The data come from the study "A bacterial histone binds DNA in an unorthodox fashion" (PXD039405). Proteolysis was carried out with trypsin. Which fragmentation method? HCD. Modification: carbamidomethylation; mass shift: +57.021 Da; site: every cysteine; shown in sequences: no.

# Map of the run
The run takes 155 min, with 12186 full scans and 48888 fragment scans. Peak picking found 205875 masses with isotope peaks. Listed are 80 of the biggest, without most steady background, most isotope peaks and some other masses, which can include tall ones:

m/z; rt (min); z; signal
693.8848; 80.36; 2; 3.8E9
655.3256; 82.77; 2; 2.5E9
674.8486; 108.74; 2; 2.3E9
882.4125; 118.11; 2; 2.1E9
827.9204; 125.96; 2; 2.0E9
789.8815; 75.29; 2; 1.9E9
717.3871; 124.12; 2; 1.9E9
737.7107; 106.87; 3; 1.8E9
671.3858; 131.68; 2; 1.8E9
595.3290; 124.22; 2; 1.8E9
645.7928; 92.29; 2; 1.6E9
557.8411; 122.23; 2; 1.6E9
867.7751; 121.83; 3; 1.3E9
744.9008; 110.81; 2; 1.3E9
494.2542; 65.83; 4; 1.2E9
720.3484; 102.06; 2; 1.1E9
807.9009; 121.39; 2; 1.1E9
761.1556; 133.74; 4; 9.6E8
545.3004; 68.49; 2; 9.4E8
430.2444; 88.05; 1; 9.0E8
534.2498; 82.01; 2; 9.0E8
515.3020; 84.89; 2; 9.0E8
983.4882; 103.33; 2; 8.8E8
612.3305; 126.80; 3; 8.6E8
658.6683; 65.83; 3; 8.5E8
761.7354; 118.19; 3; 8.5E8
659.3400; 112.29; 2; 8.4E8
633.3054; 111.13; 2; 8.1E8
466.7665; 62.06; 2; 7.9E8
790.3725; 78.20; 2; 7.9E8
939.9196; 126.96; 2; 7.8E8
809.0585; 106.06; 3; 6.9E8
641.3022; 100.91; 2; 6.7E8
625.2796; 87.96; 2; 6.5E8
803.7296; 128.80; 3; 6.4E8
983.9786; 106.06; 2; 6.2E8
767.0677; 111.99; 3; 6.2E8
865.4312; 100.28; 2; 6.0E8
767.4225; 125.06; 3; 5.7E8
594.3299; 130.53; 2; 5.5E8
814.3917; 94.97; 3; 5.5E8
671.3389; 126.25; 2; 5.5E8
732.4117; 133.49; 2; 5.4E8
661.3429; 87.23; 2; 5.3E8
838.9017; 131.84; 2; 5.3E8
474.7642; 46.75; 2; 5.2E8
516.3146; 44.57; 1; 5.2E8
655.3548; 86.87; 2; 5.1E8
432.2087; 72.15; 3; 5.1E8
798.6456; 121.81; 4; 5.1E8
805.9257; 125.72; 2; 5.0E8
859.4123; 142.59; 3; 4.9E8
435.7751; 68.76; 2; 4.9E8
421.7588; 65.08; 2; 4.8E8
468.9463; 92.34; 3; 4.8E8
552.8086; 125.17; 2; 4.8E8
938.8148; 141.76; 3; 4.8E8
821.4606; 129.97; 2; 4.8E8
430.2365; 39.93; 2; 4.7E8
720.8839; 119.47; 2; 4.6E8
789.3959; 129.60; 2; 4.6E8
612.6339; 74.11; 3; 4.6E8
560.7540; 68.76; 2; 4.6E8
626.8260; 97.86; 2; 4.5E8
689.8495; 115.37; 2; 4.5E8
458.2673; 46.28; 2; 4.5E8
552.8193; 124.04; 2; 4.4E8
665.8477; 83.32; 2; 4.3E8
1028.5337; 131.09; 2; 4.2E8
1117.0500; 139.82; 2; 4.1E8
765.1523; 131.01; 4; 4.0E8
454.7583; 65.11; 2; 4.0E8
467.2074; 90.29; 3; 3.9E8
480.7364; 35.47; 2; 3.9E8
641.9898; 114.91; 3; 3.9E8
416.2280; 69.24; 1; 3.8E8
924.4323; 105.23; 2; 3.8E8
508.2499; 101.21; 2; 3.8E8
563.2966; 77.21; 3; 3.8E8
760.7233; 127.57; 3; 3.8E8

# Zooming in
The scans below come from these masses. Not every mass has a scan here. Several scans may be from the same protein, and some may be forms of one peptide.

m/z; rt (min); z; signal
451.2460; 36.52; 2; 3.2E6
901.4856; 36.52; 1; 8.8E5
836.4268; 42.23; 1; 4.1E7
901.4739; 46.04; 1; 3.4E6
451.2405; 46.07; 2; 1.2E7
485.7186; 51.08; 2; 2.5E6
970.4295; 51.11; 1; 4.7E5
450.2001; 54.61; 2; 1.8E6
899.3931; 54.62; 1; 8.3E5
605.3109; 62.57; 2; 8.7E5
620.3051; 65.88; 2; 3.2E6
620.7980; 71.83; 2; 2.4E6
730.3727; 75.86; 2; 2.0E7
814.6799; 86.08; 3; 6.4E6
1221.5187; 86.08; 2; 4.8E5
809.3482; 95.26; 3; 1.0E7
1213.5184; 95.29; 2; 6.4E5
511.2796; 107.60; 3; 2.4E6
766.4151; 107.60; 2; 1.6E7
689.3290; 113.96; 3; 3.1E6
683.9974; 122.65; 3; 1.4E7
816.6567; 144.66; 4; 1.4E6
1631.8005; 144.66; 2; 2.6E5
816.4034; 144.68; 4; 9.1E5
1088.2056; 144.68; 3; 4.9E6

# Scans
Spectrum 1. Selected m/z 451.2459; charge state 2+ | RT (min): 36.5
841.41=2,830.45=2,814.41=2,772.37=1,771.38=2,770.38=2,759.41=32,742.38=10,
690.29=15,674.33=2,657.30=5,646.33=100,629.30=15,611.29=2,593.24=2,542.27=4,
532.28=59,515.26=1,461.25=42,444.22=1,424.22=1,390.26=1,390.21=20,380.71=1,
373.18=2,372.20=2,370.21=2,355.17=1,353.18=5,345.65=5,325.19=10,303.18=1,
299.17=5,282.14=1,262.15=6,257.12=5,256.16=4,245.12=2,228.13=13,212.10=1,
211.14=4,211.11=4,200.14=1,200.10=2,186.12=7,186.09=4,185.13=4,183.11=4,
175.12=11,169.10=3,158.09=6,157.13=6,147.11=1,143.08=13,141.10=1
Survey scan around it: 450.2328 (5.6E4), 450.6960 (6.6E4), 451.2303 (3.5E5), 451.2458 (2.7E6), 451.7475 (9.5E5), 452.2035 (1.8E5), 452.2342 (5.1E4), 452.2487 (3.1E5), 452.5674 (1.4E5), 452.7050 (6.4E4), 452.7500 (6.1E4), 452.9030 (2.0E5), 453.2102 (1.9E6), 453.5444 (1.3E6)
Marked peaks: 143.08 (b2); 157.13 (int AL-CO); 158.09 (y1-NH3); 175.12 (y1); 185.13 (int AL); 186.09 (int NA); 200.10 (int AQ); 200.14 (int LN-CO); 228.13 (int LN); 245.12 (y2-NH3); 256.16 (b3); 257.12 (int NAA); 262.15 (y2); 299.17 (int ALN); 353.18 (b4-NH3); 370.21 (b4); 372.20 (y3-H2O); 373.18 (y3-NH3); 390.21 (y3); 424.22 (b5-NH3); 444.22 (y4-NH3); 461.25 (y4); 515.26 (y5-NH3); 532.28 (y5); 629.30 (y6-NH3); 646.33 (y6); 742.38 (y7-NH3); 759.41 (y7); 830.45 (y8)
Match: AALNAAQSR
Match probability: 99%
From: Putative Zn-dependent protease (tldD, Q6MPA1)

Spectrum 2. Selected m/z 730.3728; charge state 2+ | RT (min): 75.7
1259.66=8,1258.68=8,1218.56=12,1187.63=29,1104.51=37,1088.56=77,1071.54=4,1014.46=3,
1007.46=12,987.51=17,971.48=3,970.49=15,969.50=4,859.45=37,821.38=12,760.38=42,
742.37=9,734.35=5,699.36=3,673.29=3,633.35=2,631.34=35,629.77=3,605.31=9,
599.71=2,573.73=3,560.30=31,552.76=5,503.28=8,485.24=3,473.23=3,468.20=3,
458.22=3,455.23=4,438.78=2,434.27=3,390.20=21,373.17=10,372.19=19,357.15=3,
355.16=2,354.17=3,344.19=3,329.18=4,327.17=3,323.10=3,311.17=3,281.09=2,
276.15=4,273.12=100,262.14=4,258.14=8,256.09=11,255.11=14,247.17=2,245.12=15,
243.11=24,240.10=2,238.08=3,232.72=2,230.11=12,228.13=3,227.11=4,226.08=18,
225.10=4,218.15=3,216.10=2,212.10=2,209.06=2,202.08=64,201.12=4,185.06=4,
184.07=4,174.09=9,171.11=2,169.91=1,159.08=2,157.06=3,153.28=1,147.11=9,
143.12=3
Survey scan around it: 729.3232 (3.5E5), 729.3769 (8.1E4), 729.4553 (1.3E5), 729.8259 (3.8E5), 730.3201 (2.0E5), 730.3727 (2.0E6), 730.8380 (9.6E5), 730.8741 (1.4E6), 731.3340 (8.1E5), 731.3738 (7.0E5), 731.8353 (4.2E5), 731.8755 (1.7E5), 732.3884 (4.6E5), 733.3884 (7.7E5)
Marked peaks: 143.12 (int AV-CO); 147.11 (y1); 159.08 (int SA); 171.11 (int AV); 174.09 (a2); 184.07 (b2-H2O); 185.06 (b2-NH3); 201.12 (int VT); 202.08 (b2); 212.10 (int TQ-H2O); 228.13 (int QV); 230.11 (int TQ); 245.12 (a3); 255.11 (b3-H2O); 256.09 (b3-NH3); 258.14 (y2-H2O); 273.12 (b3); 276.15 (y2); 311.17 (int VTQ-H2O); 329.18 (int VTQ); 344.19 (a4); 354.17 (b4-H2O); 355.16 (b4-NH3); 372.19 (b4); 373.17 (y3-NH3); 390.20 (y3); 455.23 (b5-H2O); 458.22 (int TQVE); 473.23 (b5); 503.28 (y4); 560.30 (y5); 631.34 (y6); 742.37 (y7-H2O); 760.38 (y7); 859.45 (y8); 969.50 (y9-H2O); 970.49 (y9-NH3); 987.51 (y9); 1071.54 (y10-NH3); 1088.56 (y10); 1187.63 (y11)
Match: NSAVTQVEAGLNEK
Match probability: 99%
From: Putative Zn-dependent protease (tldD, Q6MPA1)

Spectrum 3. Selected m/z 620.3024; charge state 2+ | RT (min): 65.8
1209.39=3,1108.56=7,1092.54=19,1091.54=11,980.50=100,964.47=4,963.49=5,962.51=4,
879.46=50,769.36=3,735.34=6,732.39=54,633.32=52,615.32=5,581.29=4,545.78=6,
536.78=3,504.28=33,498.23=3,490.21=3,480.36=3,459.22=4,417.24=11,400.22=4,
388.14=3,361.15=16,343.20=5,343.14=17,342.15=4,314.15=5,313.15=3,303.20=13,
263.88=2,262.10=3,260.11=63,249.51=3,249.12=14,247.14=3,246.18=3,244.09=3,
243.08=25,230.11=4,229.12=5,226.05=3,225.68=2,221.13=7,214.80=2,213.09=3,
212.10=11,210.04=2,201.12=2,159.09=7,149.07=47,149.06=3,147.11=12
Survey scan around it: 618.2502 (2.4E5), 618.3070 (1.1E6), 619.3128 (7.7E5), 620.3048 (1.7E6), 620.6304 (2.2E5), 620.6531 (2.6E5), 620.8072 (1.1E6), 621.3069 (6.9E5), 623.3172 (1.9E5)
Marked peaks: 147.11 (y1); 201.12 (int VE-CO); 212.10 (int QT-H2O); 221.13 (int TF-CO); 229.12 (int VE); 230.11 (int QT); 243.08 (b2-NH3); 246.18 (y2); 247.14 (int FV); 249.12 (int TF); 260.11 (b2); 303.20 (y3); 343.14 (b3-H2O); 361.15 (b3); 388.14 (int ESNG); 400.22 (y4-NH3); 417.24 (y4); 490.21 (b4-H2O); 504.28 (y5); 545.78 (y10-H2O(2+)); 615.32 (y6-H2O); 633.32 (y6); 732.39 (y7); 879.46 (y8); 980.50 (y9); 1091.54 (y10-NH3); 1108.56 (y10)
Match: MQTFVESNGVK
Match probability: 90%
From: Putative Zn-dependent protease (tldD, Q6MPA1)

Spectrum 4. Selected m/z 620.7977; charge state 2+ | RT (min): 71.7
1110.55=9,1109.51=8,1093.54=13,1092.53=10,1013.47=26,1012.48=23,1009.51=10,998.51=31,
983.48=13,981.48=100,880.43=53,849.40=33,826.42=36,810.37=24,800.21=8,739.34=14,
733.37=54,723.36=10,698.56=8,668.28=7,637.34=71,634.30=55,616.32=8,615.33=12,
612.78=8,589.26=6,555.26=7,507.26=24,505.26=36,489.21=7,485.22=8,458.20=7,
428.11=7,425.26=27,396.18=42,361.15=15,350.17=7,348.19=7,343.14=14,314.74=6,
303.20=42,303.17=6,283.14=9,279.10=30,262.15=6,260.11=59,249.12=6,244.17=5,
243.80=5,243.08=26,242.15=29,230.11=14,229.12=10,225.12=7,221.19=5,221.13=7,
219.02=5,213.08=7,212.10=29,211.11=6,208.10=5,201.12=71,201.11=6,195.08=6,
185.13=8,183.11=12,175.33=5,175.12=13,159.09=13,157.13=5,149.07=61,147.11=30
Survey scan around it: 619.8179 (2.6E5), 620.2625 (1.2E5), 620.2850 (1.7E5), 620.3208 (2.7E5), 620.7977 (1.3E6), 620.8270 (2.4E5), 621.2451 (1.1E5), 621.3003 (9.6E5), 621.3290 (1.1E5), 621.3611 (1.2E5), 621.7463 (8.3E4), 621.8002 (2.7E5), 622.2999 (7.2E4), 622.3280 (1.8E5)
Relative to scan 3, the neutral mass is about 0.99 Da heavier. Shared peaks include that scan's b2, b3, y1 and y3. Shifted by that mass: that scan's y5 to 505.26, y6 to 634.30, y7 to 733.37, y8 to 880.43, y9 to 981.48.
Marked peaks: 147.11 (y1); 243.08 (b2-NH3); 260.11 (b2); 303.20 (y3); 343.14 (b3-H2O); 348.19 (int TFV); 361.15 (b3); 505.26 (y5); 634.30 (y6); 733.37 (y7); 880.43 (y8); 981.48 (y9); 1092.53 (y10-NH3); 1093.54 (y10-NH3 13C)
Match: MQTFVESN[Deamidated]GVK
Match probability: 98%
From: Putative Zn-dependent protease (tldD, Q6MPA1)

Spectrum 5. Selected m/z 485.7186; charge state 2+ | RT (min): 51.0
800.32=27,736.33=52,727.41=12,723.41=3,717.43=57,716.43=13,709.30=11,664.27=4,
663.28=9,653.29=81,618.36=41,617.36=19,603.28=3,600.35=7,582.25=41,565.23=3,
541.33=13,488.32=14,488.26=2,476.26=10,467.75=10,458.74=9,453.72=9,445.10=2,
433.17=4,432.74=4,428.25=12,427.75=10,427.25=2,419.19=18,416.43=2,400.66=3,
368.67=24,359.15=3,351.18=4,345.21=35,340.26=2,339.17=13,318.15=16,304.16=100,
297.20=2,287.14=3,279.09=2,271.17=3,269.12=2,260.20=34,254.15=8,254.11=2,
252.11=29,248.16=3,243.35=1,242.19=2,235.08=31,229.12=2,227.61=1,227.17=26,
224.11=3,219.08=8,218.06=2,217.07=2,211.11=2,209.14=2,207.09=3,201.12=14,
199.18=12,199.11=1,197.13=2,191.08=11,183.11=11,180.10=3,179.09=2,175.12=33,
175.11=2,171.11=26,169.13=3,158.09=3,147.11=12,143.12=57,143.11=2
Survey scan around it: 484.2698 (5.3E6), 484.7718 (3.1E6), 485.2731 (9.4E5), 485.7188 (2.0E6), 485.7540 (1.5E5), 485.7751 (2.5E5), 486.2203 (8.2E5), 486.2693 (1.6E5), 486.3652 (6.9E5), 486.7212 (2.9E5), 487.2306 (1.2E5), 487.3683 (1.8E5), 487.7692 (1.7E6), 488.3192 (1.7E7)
Marked peaks: 143.12 (a2); 158.09 (y1-NH3); 171.11 (b2); 175.12 (y1); 254.15 (b3-CH4SO); 287.14 (y2-NH3); 304.16 (y2); 318.15 (b3); 368.67 (y6-CH4SO(2+)); 400.66 (y6(2+)); 419.19 (y3); 453.72 (p-CH4SO(2+)); 565.23 (y4-NH3); 582.25 (y4); 653.29 (y5); 736.33 (y6-CH4SO); 800.32 (y6)
Match: GLM[Oxidation]AYDER
Match probability: 99%
From: Putative Zn-dependent protease (tldD, Q6MPA1)
Likely co-fragmented peptide: NHVESLLR (2+, m/z 484.27): 252.11 (b2); 351.18 (b3); 488.32 (y4); 617.36 (y5); 716.43 (y6)

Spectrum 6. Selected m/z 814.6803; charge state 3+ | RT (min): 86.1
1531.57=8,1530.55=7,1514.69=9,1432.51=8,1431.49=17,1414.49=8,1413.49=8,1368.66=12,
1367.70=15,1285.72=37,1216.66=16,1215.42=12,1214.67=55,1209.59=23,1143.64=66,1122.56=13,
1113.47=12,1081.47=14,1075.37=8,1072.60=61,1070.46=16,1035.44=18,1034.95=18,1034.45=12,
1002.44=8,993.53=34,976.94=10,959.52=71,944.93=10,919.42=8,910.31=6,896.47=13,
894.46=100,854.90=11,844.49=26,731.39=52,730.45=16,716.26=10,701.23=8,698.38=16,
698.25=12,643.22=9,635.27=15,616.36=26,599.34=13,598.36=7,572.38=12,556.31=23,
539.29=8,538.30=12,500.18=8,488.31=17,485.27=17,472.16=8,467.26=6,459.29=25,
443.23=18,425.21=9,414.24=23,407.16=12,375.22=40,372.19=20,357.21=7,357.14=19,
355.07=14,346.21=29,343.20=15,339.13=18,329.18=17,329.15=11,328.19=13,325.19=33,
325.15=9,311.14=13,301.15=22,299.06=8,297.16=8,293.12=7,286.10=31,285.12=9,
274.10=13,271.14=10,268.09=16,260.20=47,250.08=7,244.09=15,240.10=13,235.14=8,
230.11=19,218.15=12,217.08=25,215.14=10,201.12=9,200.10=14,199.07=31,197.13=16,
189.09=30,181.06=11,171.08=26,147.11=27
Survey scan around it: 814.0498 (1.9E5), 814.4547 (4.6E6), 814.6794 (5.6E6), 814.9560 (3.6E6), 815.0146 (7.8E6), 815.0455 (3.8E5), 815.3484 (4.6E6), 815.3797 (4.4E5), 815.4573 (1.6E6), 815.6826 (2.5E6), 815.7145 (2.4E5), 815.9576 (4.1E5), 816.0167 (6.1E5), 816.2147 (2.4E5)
Marked peaks: 147.11 (y1); 189.09 (a2); 199.07 (b2-H2O); 217.08 (b2); 260.20 (y2); 274.10 (int SAD); 286.10 (b3-H2O); 357.14 (b4-H2O); 357.21 (y3-H2O); 375.22 (y3); 407.16 (int YDQ); 472.16 (b5-H2O); 488.31 (y4); 598.36 (y5-H2O); 599.34 (y5-NH3); 616.36 (y5); 731.39 (y6); 854.90 (y15(2+)); 894.46 (y7); 919.42 (y16(2+)); 944.93 (y17-CH4SO(2+)); 976.94 (y17(2+)); 993.53 (y8); 1002.44 (y18-CH4SO(2+)); 1034.45 (y18(2+)); 1034.95 (y18(2+) 13C); 1075.37 (b10); 1113.47 (y20(2+)); 1122.56 (y9); 1209.59 (y10); 1215.42 (b12-H2O); 1431.49 (b14-H2O); 1514.69 (y13)
Match: ESSADDEGHM[Oxidation]GTSEVYDQIDLK
Match probability: 99%
From: Putative Zn-dependent protease (tldD, Q6MPA1)

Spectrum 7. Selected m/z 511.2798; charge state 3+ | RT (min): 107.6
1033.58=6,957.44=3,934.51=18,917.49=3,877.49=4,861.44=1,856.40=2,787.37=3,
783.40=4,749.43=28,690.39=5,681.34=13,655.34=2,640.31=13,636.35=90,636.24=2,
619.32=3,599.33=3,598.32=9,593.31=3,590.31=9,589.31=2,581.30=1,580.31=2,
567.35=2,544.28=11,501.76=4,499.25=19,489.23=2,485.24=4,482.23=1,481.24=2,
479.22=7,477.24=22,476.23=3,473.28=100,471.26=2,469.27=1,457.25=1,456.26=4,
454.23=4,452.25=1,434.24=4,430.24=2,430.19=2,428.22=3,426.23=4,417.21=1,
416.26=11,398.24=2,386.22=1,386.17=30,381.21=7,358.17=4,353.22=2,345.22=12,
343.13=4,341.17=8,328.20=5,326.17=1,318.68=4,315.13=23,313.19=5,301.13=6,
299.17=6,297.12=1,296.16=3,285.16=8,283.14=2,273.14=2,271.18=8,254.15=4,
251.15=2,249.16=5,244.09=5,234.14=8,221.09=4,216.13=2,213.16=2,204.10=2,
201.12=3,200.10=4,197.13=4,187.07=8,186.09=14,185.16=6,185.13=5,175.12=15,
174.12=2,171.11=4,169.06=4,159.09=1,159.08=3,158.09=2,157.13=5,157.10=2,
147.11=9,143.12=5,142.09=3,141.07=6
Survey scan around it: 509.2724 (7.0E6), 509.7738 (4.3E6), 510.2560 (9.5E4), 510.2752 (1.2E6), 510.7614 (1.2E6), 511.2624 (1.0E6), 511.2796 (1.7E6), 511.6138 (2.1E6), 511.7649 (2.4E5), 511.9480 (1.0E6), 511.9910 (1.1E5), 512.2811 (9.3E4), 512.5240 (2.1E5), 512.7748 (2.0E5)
Marked peaks: 143.12 (int GI-CO); 157.10 (int VG); 157.13 (int AI-CO); 158.09 (y1-NH3); 159.08 (a2); 169.06 (b2-H2O); 171.11 (int GI); 175.12 (y1); 185.13 (int AI); 185.16 (int IV-CO); 186.09 (int GQ); 187.07 (b2); 200.10 (int QA); 213.16 (int IV); 221.09 (int YG); 244.09 (int DQ); 271.18 (y2-NH3); 285.16 (int VGQ); 297.12 (b3-H2O); 299.17 (int GQL); 313.19 (int QAI); 315.13 (b3); 318.68 (y6(2+)); 328.20 (y3-NH3); 345.22 (y3); 358.17 (a4); 386.17 (b4); 398.24 (int IVGQ); 416.26 (y4); 428.22 (int DQAI); 456.26 (y5-NH3); 471.26 (a5); 473.28 (y5); 481.24 (b5-H2O); 482.23 (b5-NH3); 499.25 (b5); 580.31 (b6-H2O); 581.30 (b6-NH3); 598.32 (b6); 619.32 (y6-NH3); 636.35 (y6); 655.34 (b7); 749.43 (y7); 783.40 (b8); 877.49 (y8); 917.49 (y9-NH3); 934.51 (y9); 1033.58 (y10)
Match: ADQAIVGQLYGAGIR
Match probability: 99%
From: Putative Zn-dependent protease (tldD, Q6MPA1)

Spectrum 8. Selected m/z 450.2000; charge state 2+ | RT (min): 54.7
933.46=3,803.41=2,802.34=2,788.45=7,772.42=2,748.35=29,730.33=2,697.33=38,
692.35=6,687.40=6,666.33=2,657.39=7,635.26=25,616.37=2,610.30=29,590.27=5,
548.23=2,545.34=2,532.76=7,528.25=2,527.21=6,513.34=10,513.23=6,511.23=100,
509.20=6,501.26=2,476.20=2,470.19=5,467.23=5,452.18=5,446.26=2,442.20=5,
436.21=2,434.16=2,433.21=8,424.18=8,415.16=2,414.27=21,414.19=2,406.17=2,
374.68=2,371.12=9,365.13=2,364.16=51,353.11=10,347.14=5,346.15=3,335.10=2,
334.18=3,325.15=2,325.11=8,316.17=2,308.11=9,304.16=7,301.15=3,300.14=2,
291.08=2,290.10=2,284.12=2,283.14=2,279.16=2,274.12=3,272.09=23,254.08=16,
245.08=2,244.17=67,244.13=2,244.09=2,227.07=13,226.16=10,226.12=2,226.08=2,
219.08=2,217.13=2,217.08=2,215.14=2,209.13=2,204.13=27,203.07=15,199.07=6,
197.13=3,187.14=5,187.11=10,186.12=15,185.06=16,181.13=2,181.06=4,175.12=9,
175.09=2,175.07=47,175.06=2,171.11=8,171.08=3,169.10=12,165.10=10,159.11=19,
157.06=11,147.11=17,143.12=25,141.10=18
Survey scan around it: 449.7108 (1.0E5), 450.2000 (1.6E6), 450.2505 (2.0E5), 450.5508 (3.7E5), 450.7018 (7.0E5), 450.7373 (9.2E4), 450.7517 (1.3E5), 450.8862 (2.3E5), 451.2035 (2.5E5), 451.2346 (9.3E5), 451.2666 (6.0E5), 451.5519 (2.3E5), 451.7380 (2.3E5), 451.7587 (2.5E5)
Marked peaks: 147.11 (y1); 175.07 (a2); 185.06 (b2-H2O); 186.12 (y2-H2O); 187.11 (y2-NH3); 203.07 (b2); 204.13 (y2); 272.09 (b3-H2O); 290.10 (b3); 308.11 (int FC); 316.17 (int SVF-H2O); 334.18 (int SVF); 346.15 (y3-H2O); 347.14 (y3-NH3); 364.16 (y3); 365.13 (int FCG); 511.23 (y4); 610.30 (y5); 697.33 (y6)
Match: DSSVFCGK
Match probability: 99%
From: Putative Zn-dependent protease (tldD, Q6MPA1)

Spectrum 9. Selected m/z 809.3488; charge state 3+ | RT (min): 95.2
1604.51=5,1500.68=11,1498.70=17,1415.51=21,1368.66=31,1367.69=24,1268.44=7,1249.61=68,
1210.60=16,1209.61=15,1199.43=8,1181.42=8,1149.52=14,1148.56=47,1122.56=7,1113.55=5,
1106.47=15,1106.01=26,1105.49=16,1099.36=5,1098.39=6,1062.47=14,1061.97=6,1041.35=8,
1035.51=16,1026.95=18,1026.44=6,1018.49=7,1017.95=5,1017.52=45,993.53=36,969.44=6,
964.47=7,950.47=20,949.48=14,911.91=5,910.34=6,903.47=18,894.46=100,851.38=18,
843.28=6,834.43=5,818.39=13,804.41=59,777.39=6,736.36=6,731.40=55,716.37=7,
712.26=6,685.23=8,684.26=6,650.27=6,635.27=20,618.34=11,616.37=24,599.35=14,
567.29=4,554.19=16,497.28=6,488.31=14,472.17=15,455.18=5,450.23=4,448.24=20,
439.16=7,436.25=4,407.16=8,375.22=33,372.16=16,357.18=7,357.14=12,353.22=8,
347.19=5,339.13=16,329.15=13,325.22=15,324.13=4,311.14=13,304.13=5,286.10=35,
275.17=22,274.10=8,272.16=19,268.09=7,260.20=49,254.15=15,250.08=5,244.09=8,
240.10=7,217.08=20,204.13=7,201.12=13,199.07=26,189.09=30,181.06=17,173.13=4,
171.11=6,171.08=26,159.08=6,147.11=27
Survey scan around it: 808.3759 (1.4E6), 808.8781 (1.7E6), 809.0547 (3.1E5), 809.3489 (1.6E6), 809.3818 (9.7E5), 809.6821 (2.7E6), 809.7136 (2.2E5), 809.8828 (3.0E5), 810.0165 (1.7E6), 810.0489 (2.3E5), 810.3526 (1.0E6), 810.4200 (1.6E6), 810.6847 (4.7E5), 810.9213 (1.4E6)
Against scan 6, the neutral mass is about 15.99 Da lighter. Shared peaks include scan 6's y3, y4, y5, y6, y7, y8, y9 and y10. Shifted by that mass, divided by the ion's charge: scan 6's y13 to 1498.70, y18(2+) to 1026.44, y20(2+) to 1105.49.
Marked peaks: 147.11 (y1); 159.08 (int SA); 189.09 (a2); 199.07 (b2-H2O); 217.08 (b2); 244.09 (int DQ); 260.20 (y2); 274.10 (int SAD); 286.10 (b3-H2O); 324.13 (int EGH); 357.14 (b4-H2O); 357.18 (int DQI); 375.22 (y3); 407.16 (int YDQ); 439.16 (int DEGH); 472.17 (b5-H2O); 488.31 (y4); 599.35 (y5-NH3); 616.37 (y5); 731.40 (y6); 818.39 (y14(2+)); 894.46 (y7); 910.34 (b9-H2O); 993.53 (y8); 1026.44 (y18(2+)); 1041.35 (b10-H2O); 1061.97 (y19(2+)); 1098.39 (b11-H2O); 1105.49 (y20(2+)); 1122.56 (y9); 1199.43 (b12-H2O); 1209.61 (y10); 1367.69 (y12); 1415.51 (b14-H2O); 1498.70 (y13)
Match: ESSADDEGHMGTSEVYDQIDLK
Match probability: 99%
From: Putative Zn-dependent protease (tldD, Q6MPA1)

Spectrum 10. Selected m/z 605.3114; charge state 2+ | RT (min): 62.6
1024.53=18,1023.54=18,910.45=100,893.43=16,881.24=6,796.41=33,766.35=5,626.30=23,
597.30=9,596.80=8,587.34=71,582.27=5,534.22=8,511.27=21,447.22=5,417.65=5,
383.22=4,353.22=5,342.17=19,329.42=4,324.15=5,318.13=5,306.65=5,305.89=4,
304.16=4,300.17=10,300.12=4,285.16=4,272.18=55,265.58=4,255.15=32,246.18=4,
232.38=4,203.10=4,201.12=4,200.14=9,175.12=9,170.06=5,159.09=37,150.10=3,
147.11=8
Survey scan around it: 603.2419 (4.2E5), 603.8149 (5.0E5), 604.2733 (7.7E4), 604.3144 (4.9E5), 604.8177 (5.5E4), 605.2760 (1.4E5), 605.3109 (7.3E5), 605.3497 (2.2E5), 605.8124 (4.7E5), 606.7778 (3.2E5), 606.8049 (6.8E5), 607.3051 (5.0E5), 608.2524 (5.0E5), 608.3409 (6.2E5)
Marked peaks: 159.09 (W immonium); 175.12 (y1); 272.18 (a2); 285.16 (int LNG); 300.17 (b2); 383.22 (y3); 447.22 (y8-NH3(2+)); 511.27 (y4); 596.80 (p-NH3(2+)); 597.30 (p-NH3(2+) 13C); 626.30 (y5); 796.41 (y7); 893.43 (y8-NH3); 910.45 (y8); 1023.54 (y9)
Match: WLNGIDQHAR
Match probability: 99%
From: Putative Zn-dependent protease (tldD, Q6MPA1)

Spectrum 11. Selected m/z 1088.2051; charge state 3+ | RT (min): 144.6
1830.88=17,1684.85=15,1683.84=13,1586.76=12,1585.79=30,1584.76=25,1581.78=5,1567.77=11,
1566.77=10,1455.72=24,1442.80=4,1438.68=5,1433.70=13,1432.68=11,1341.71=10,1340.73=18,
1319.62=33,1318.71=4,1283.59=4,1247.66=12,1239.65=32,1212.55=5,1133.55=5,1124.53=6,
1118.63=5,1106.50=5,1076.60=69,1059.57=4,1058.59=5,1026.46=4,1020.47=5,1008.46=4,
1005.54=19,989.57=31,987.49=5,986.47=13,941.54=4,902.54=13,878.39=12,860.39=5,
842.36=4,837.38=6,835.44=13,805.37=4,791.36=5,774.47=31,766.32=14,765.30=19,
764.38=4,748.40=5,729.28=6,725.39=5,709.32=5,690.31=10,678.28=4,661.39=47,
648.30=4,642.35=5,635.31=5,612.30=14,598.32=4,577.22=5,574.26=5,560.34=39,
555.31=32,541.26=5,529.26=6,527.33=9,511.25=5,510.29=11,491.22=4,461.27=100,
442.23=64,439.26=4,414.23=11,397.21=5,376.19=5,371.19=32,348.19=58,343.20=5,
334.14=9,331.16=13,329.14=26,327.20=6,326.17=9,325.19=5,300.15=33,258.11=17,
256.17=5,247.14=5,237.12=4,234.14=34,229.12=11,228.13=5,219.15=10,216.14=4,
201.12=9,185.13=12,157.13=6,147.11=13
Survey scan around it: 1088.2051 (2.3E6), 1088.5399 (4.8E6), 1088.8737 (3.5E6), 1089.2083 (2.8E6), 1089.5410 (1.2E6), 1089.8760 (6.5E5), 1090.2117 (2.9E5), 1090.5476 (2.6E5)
Marked peaks: 147.11 (y1); 157.13 (a2); 185.13 (b2); 201.12 (int LS); 216.14 (y2-H2O); 219.15 (int FV-CO); 228.13 (int LN); 229.12 (int LD); 234.14 (y2); 247.14 (int FV); 256.17 (int AAL); 258.11 (int DAA); 300.15 (b3); 327.20 (int VLN); 331.16 (y3-NH3); 334.14 (int ADF); 343.20 (a4); 348.19 (y3); 371.19 (b4); 376.19 (int DIF); 414.23 (a5); 442.23 (b5); 461.27 (y4); 555.31 (b6); 560.34 (y5); 642.35 (b7); 661.39 (y6); 725.39 (b8-H2O); 774.47 (y7); 902.54 (y8); 986.47 (b11); 989.57 (y9); 1058.59 (y10-H2O); 1059.57 (y10-NH3); 1076.60 (y10); 1133.55 (b12); 1239.65 (y11); 1319.62 (b14); 1340.73 (y12); 1432.68 (b15); 1433.70 (b15 13C); 1438.68 (y13-NH3); 1455.72 (y13); 1566.77 (y14-H2O); 1567.77 (y14-NH3); 1584.76 (y14); 1683.84 (y15); 1684.85 (y15 13C); 1830.88 (y16)
Match: ALDAALSTGADFADIFVEDTYSSQLTVLNSK
Match probability: 99%
From: Putative Zn-dependent protease (tldD, Q6MPA1)

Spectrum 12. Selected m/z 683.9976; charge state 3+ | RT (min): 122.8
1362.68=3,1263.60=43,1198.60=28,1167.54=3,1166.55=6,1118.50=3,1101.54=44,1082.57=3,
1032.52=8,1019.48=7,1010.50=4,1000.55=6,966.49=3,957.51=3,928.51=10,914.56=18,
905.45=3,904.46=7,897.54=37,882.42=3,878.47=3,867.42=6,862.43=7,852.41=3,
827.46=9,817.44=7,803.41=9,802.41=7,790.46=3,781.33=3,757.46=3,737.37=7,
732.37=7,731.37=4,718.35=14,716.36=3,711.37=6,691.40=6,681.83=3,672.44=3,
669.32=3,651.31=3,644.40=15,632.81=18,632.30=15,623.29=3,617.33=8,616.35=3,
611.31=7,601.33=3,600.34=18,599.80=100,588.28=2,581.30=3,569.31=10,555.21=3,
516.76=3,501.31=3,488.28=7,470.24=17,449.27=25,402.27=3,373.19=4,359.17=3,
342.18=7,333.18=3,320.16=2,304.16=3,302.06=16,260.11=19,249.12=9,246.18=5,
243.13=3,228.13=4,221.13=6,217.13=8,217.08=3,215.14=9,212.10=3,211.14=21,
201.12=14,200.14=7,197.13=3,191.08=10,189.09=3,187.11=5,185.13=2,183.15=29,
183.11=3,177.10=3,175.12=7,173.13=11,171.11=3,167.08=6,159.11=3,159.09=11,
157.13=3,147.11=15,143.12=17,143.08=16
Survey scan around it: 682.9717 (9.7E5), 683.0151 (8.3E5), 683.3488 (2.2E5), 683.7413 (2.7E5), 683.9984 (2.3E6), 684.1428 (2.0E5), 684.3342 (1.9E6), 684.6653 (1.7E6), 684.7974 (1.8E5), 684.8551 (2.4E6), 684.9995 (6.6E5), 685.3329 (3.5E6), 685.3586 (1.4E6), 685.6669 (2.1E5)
Marked peaks: 147.11 (y1); 191.08 (a2); 333.18 (y3); 581.30 (y5); 611.31 (y16(3+)); 623.29 (y11-H2O(2+)); 632.30 (y11(2+)); 681.83 (y12(2+)); 718.35 (y6); 737.37 (y13-NH3(2+)); 867.42 (b8-NH3); 904.46 (y8); 1019.48 (y9); 1166.55 (y10); 1263.60 (y11); 1362.68 (y12)
Match: SMPLMQVPFDSVHTFGEK
Match probability: 98%
From: Putative Zn-dependent protease (tldD, Q6MPA1)

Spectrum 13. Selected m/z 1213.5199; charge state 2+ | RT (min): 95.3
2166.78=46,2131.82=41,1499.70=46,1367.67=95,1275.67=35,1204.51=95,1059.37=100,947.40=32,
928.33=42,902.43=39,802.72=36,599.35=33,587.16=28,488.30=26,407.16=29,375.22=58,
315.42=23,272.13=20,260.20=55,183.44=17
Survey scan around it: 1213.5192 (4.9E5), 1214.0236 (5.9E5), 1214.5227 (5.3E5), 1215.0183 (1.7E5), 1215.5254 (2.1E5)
The same neutral mass as scan 9, in a different charge state and at about the same time. Shared peaks include scan 9's y2, y3 and y12.
Marked peaks: 260.20 (y2); 375.22 (y3); 407.16 (int YDQ); 599.35 (y5-NH3); 928.33 (b9); 1059.37 (b10); 1204.51 (p-H2O(2+)); 1367.67 (y12)
Match: ESSADDEGHMGTSEVYDQIDLK
Match probability: 60%
From: Putative Zn-dependent protease (tldD, Q6MPA1), if the peptide is right

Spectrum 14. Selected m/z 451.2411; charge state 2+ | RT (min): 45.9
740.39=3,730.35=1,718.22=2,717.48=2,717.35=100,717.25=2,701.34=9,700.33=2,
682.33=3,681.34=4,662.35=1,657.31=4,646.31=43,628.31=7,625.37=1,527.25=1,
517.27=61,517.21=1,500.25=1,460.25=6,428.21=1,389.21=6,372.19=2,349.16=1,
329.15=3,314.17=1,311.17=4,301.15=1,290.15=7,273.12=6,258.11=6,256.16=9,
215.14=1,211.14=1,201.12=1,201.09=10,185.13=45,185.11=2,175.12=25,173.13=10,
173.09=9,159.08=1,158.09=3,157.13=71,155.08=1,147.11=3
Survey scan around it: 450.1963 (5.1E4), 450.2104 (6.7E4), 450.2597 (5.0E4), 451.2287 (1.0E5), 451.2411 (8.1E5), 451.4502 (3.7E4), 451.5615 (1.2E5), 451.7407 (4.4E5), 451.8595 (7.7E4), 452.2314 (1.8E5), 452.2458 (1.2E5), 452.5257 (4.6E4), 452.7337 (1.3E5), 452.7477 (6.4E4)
Marked peaks: 157.13 (a2); 158.09 (y1-NH3); 173.09 (int AE-CO); 175.12 (y1); 185.13 (b2); 201.09 (int AE); 256.16 (b3); 258.11 (int AEG); 273.12 (y2-NH3); 290.15 (y2); 314.17 (int LAE); 329.15 (int AEGA); 372.19 (y3-NH3); 389.21 (y3); 460.25 (y4); 500.25 (y5-NH3); 517.27 (y5); 628.31 (y6-H2O); 646.31 (y6); 717.35 (y7)
Match: ALAEGAVDR
Match probability: 99%
From: Putative Zn-dependent protease (tldD, Q6MPA1)

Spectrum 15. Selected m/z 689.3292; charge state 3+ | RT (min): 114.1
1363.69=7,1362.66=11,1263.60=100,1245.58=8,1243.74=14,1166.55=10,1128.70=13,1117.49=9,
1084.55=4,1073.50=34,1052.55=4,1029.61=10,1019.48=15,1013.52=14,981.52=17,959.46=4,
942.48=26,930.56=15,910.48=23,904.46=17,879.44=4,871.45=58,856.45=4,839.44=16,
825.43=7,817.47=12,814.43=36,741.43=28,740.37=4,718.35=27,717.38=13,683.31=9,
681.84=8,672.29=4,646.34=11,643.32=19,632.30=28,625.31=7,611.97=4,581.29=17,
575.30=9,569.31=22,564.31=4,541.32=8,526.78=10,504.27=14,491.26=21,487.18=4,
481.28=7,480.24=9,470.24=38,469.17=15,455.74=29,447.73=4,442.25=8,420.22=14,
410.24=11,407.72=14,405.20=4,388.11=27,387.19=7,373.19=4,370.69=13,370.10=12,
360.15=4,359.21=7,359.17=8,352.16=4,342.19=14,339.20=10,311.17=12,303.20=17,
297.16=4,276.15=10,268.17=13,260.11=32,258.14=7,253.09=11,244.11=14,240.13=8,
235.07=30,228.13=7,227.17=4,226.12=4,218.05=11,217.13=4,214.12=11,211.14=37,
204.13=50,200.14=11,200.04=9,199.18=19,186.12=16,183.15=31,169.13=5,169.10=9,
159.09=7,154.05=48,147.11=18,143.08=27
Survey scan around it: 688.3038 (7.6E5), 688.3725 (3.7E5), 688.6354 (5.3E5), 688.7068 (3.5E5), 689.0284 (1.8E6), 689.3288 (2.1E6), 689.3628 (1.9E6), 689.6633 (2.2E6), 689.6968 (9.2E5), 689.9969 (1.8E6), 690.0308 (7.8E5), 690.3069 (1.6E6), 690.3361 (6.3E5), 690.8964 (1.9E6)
Compared with scan 12, the neutral mass is about 15.99 Da heavier. Shared peaks include scan 12's y6, y8, y9, y10, y11, y11(2+), y12 and y12(2+).
Marked peaks: 147.11 (y1); 235.07 (b2); 258.14 (y2-H2O); 276.15 (y2); 342.19 (int PLM); 359.17 (int MQV); 360.15 (int PFD); 373.19 (int LMQ); 470.24 (int PLMQ); 480.24 (y4); 569.31 (int PLMQV); 581.29 (y5); 632.30 (y11(2+)); 681.84 (y12(2+)); 683.31 (int PFDSVH); 718.35 (y6); 904.46 (y8); 1019.48 (y9); 1166.55 (y10); 1263.60 (y11); 1362.66 (y12)
Match: SM[Oxidation]PLMQVPFDSVHTFGEK
Match probability: 98%
From: Putative Zn-dependent protease (tldD, Q6MPA1)

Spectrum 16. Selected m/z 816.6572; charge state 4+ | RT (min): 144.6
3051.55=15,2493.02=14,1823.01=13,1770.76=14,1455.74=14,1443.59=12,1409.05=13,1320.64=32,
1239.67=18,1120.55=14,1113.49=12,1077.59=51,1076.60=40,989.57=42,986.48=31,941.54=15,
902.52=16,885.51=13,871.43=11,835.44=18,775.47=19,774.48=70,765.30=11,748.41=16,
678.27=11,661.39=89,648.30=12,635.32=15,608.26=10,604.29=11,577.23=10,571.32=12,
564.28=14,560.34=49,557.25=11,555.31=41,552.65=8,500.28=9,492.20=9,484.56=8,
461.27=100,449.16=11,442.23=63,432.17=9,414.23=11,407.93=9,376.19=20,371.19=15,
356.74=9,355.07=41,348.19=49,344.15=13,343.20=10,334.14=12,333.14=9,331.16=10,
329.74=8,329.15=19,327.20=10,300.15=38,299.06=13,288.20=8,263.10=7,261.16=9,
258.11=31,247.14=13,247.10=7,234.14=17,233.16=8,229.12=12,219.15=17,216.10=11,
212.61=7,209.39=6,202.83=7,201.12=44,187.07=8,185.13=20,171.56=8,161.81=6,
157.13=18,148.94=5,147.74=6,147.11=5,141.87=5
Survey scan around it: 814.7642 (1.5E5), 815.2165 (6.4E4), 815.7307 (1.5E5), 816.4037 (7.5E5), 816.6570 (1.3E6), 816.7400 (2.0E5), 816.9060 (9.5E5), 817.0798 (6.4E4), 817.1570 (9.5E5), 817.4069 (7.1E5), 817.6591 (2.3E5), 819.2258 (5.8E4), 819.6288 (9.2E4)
Marked peaks: 147.11 (y1); 157.13 (a2); 185.13 (b2); 187.07 (int DA); 201.12 (int LS); 216.10 (int SQ); 219.15 (int FV-CO); 229.12 (int LD); 234.14 (y2); 247.14 (int FV); 258.11 (int DAA); 263.10 (int DF); 300.15 (b3); 327.20 (int VLN); 331.16 (y3-NH3); 334.14 (int ADF); 343.20 (a4); 344.15 (int VED); 348.19 (y3); 371.19 (b4); 376.19 (int DIF); 414.23 (a5); 442.23 (b5); 449.16 (int DFAD); 461.27 (y4); 555.31 (b6); 560.34 (y5); 661.39 (y6); 774.48 (y7); 885.51 (y8-NH3); 902.52 (y8); 986.48 (b11); 989.57 (y9); 1076.60 (y10); 1077.59 (y10 13C); 1239.67 (y11); 1455.74 (y13)
Match: ALDAALSTGADFADIFVEDTYSSQLTVLNSK at M+1
Match probability: 99%
From: Putative Zn-dependent protease (tldD, Q6MPA1)

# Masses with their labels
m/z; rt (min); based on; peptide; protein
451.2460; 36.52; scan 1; AALNAAQSR; tldD
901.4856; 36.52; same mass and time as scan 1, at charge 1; AALNAAQSR; tldD
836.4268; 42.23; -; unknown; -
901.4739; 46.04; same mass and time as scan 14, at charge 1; ALAEGAVDR; tldD
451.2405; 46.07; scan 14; ALAEGAVDR; tldD
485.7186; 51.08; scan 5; GLM[Oxidation]AYDER; tldD
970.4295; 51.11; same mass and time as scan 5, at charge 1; GLM[Oxidation]AYDER; tldD
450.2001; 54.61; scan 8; DSSVFCGK; tldD
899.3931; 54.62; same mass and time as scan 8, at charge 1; DSSVFCGK; tldD
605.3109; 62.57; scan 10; WLNGIDQHAR; tldD
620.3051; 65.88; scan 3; MQTFVESNGVK; tldD
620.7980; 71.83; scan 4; MQTFVESN[Deamidated]GVK; tldD
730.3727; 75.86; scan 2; NSAVTQVEAGLNEK; tldD
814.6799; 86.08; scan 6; ESSADDEGHM[Oxidation]GTSEVYDQIDLK; tldD
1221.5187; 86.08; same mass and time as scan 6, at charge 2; ESSADDEGHM[Oxidation]GTSEVYDQIDLK; tldD
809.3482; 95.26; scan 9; ESSADDEGHMGTSEVYDQIDLK; tldD
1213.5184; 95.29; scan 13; ESSADDEGHMGTSEVYDQIDLK (uncertain); tldD, if the peptide is right
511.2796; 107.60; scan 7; ADQAIVGQLYGAGIR; tldD
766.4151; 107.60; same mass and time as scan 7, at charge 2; ADQAIVGQLYGAGIR; tldD
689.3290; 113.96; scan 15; SM[Oxidation]PLMQVPFDSVHTFGEK; tldD
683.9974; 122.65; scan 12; SMPLMQVPFDSVHTFGEK; tldD
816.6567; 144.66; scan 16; ALDAALSTGADFADIFVEDTYSSQLTVLNSK at M+1; tldD
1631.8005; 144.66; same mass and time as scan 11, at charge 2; ALDAALSTGADFADIFVEDTYSSQLTVLNSK; tldD
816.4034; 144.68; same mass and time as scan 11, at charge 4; ALDAALSTGADFADIFVEDTYSSQLTVLNSK; tldD
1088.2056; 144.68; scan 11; ALDAALSTGADFADIFVEDTYSSQLTVLNSK; tldD

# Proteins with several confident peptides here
- Scans 1, 2, 3, 4, 5, 6, 7, 8, 9, 10, 11, 12, 14, 15 and 16: 11 peptides of Putative Zn-dependent protease (tldD, Q6MPA1). These scans cover residues 11-56, 79-87, 95-112, 124-133, 136-149, 160-167, 174-215 and 259-266 of its 462 residues. Scan 13 may belong here too.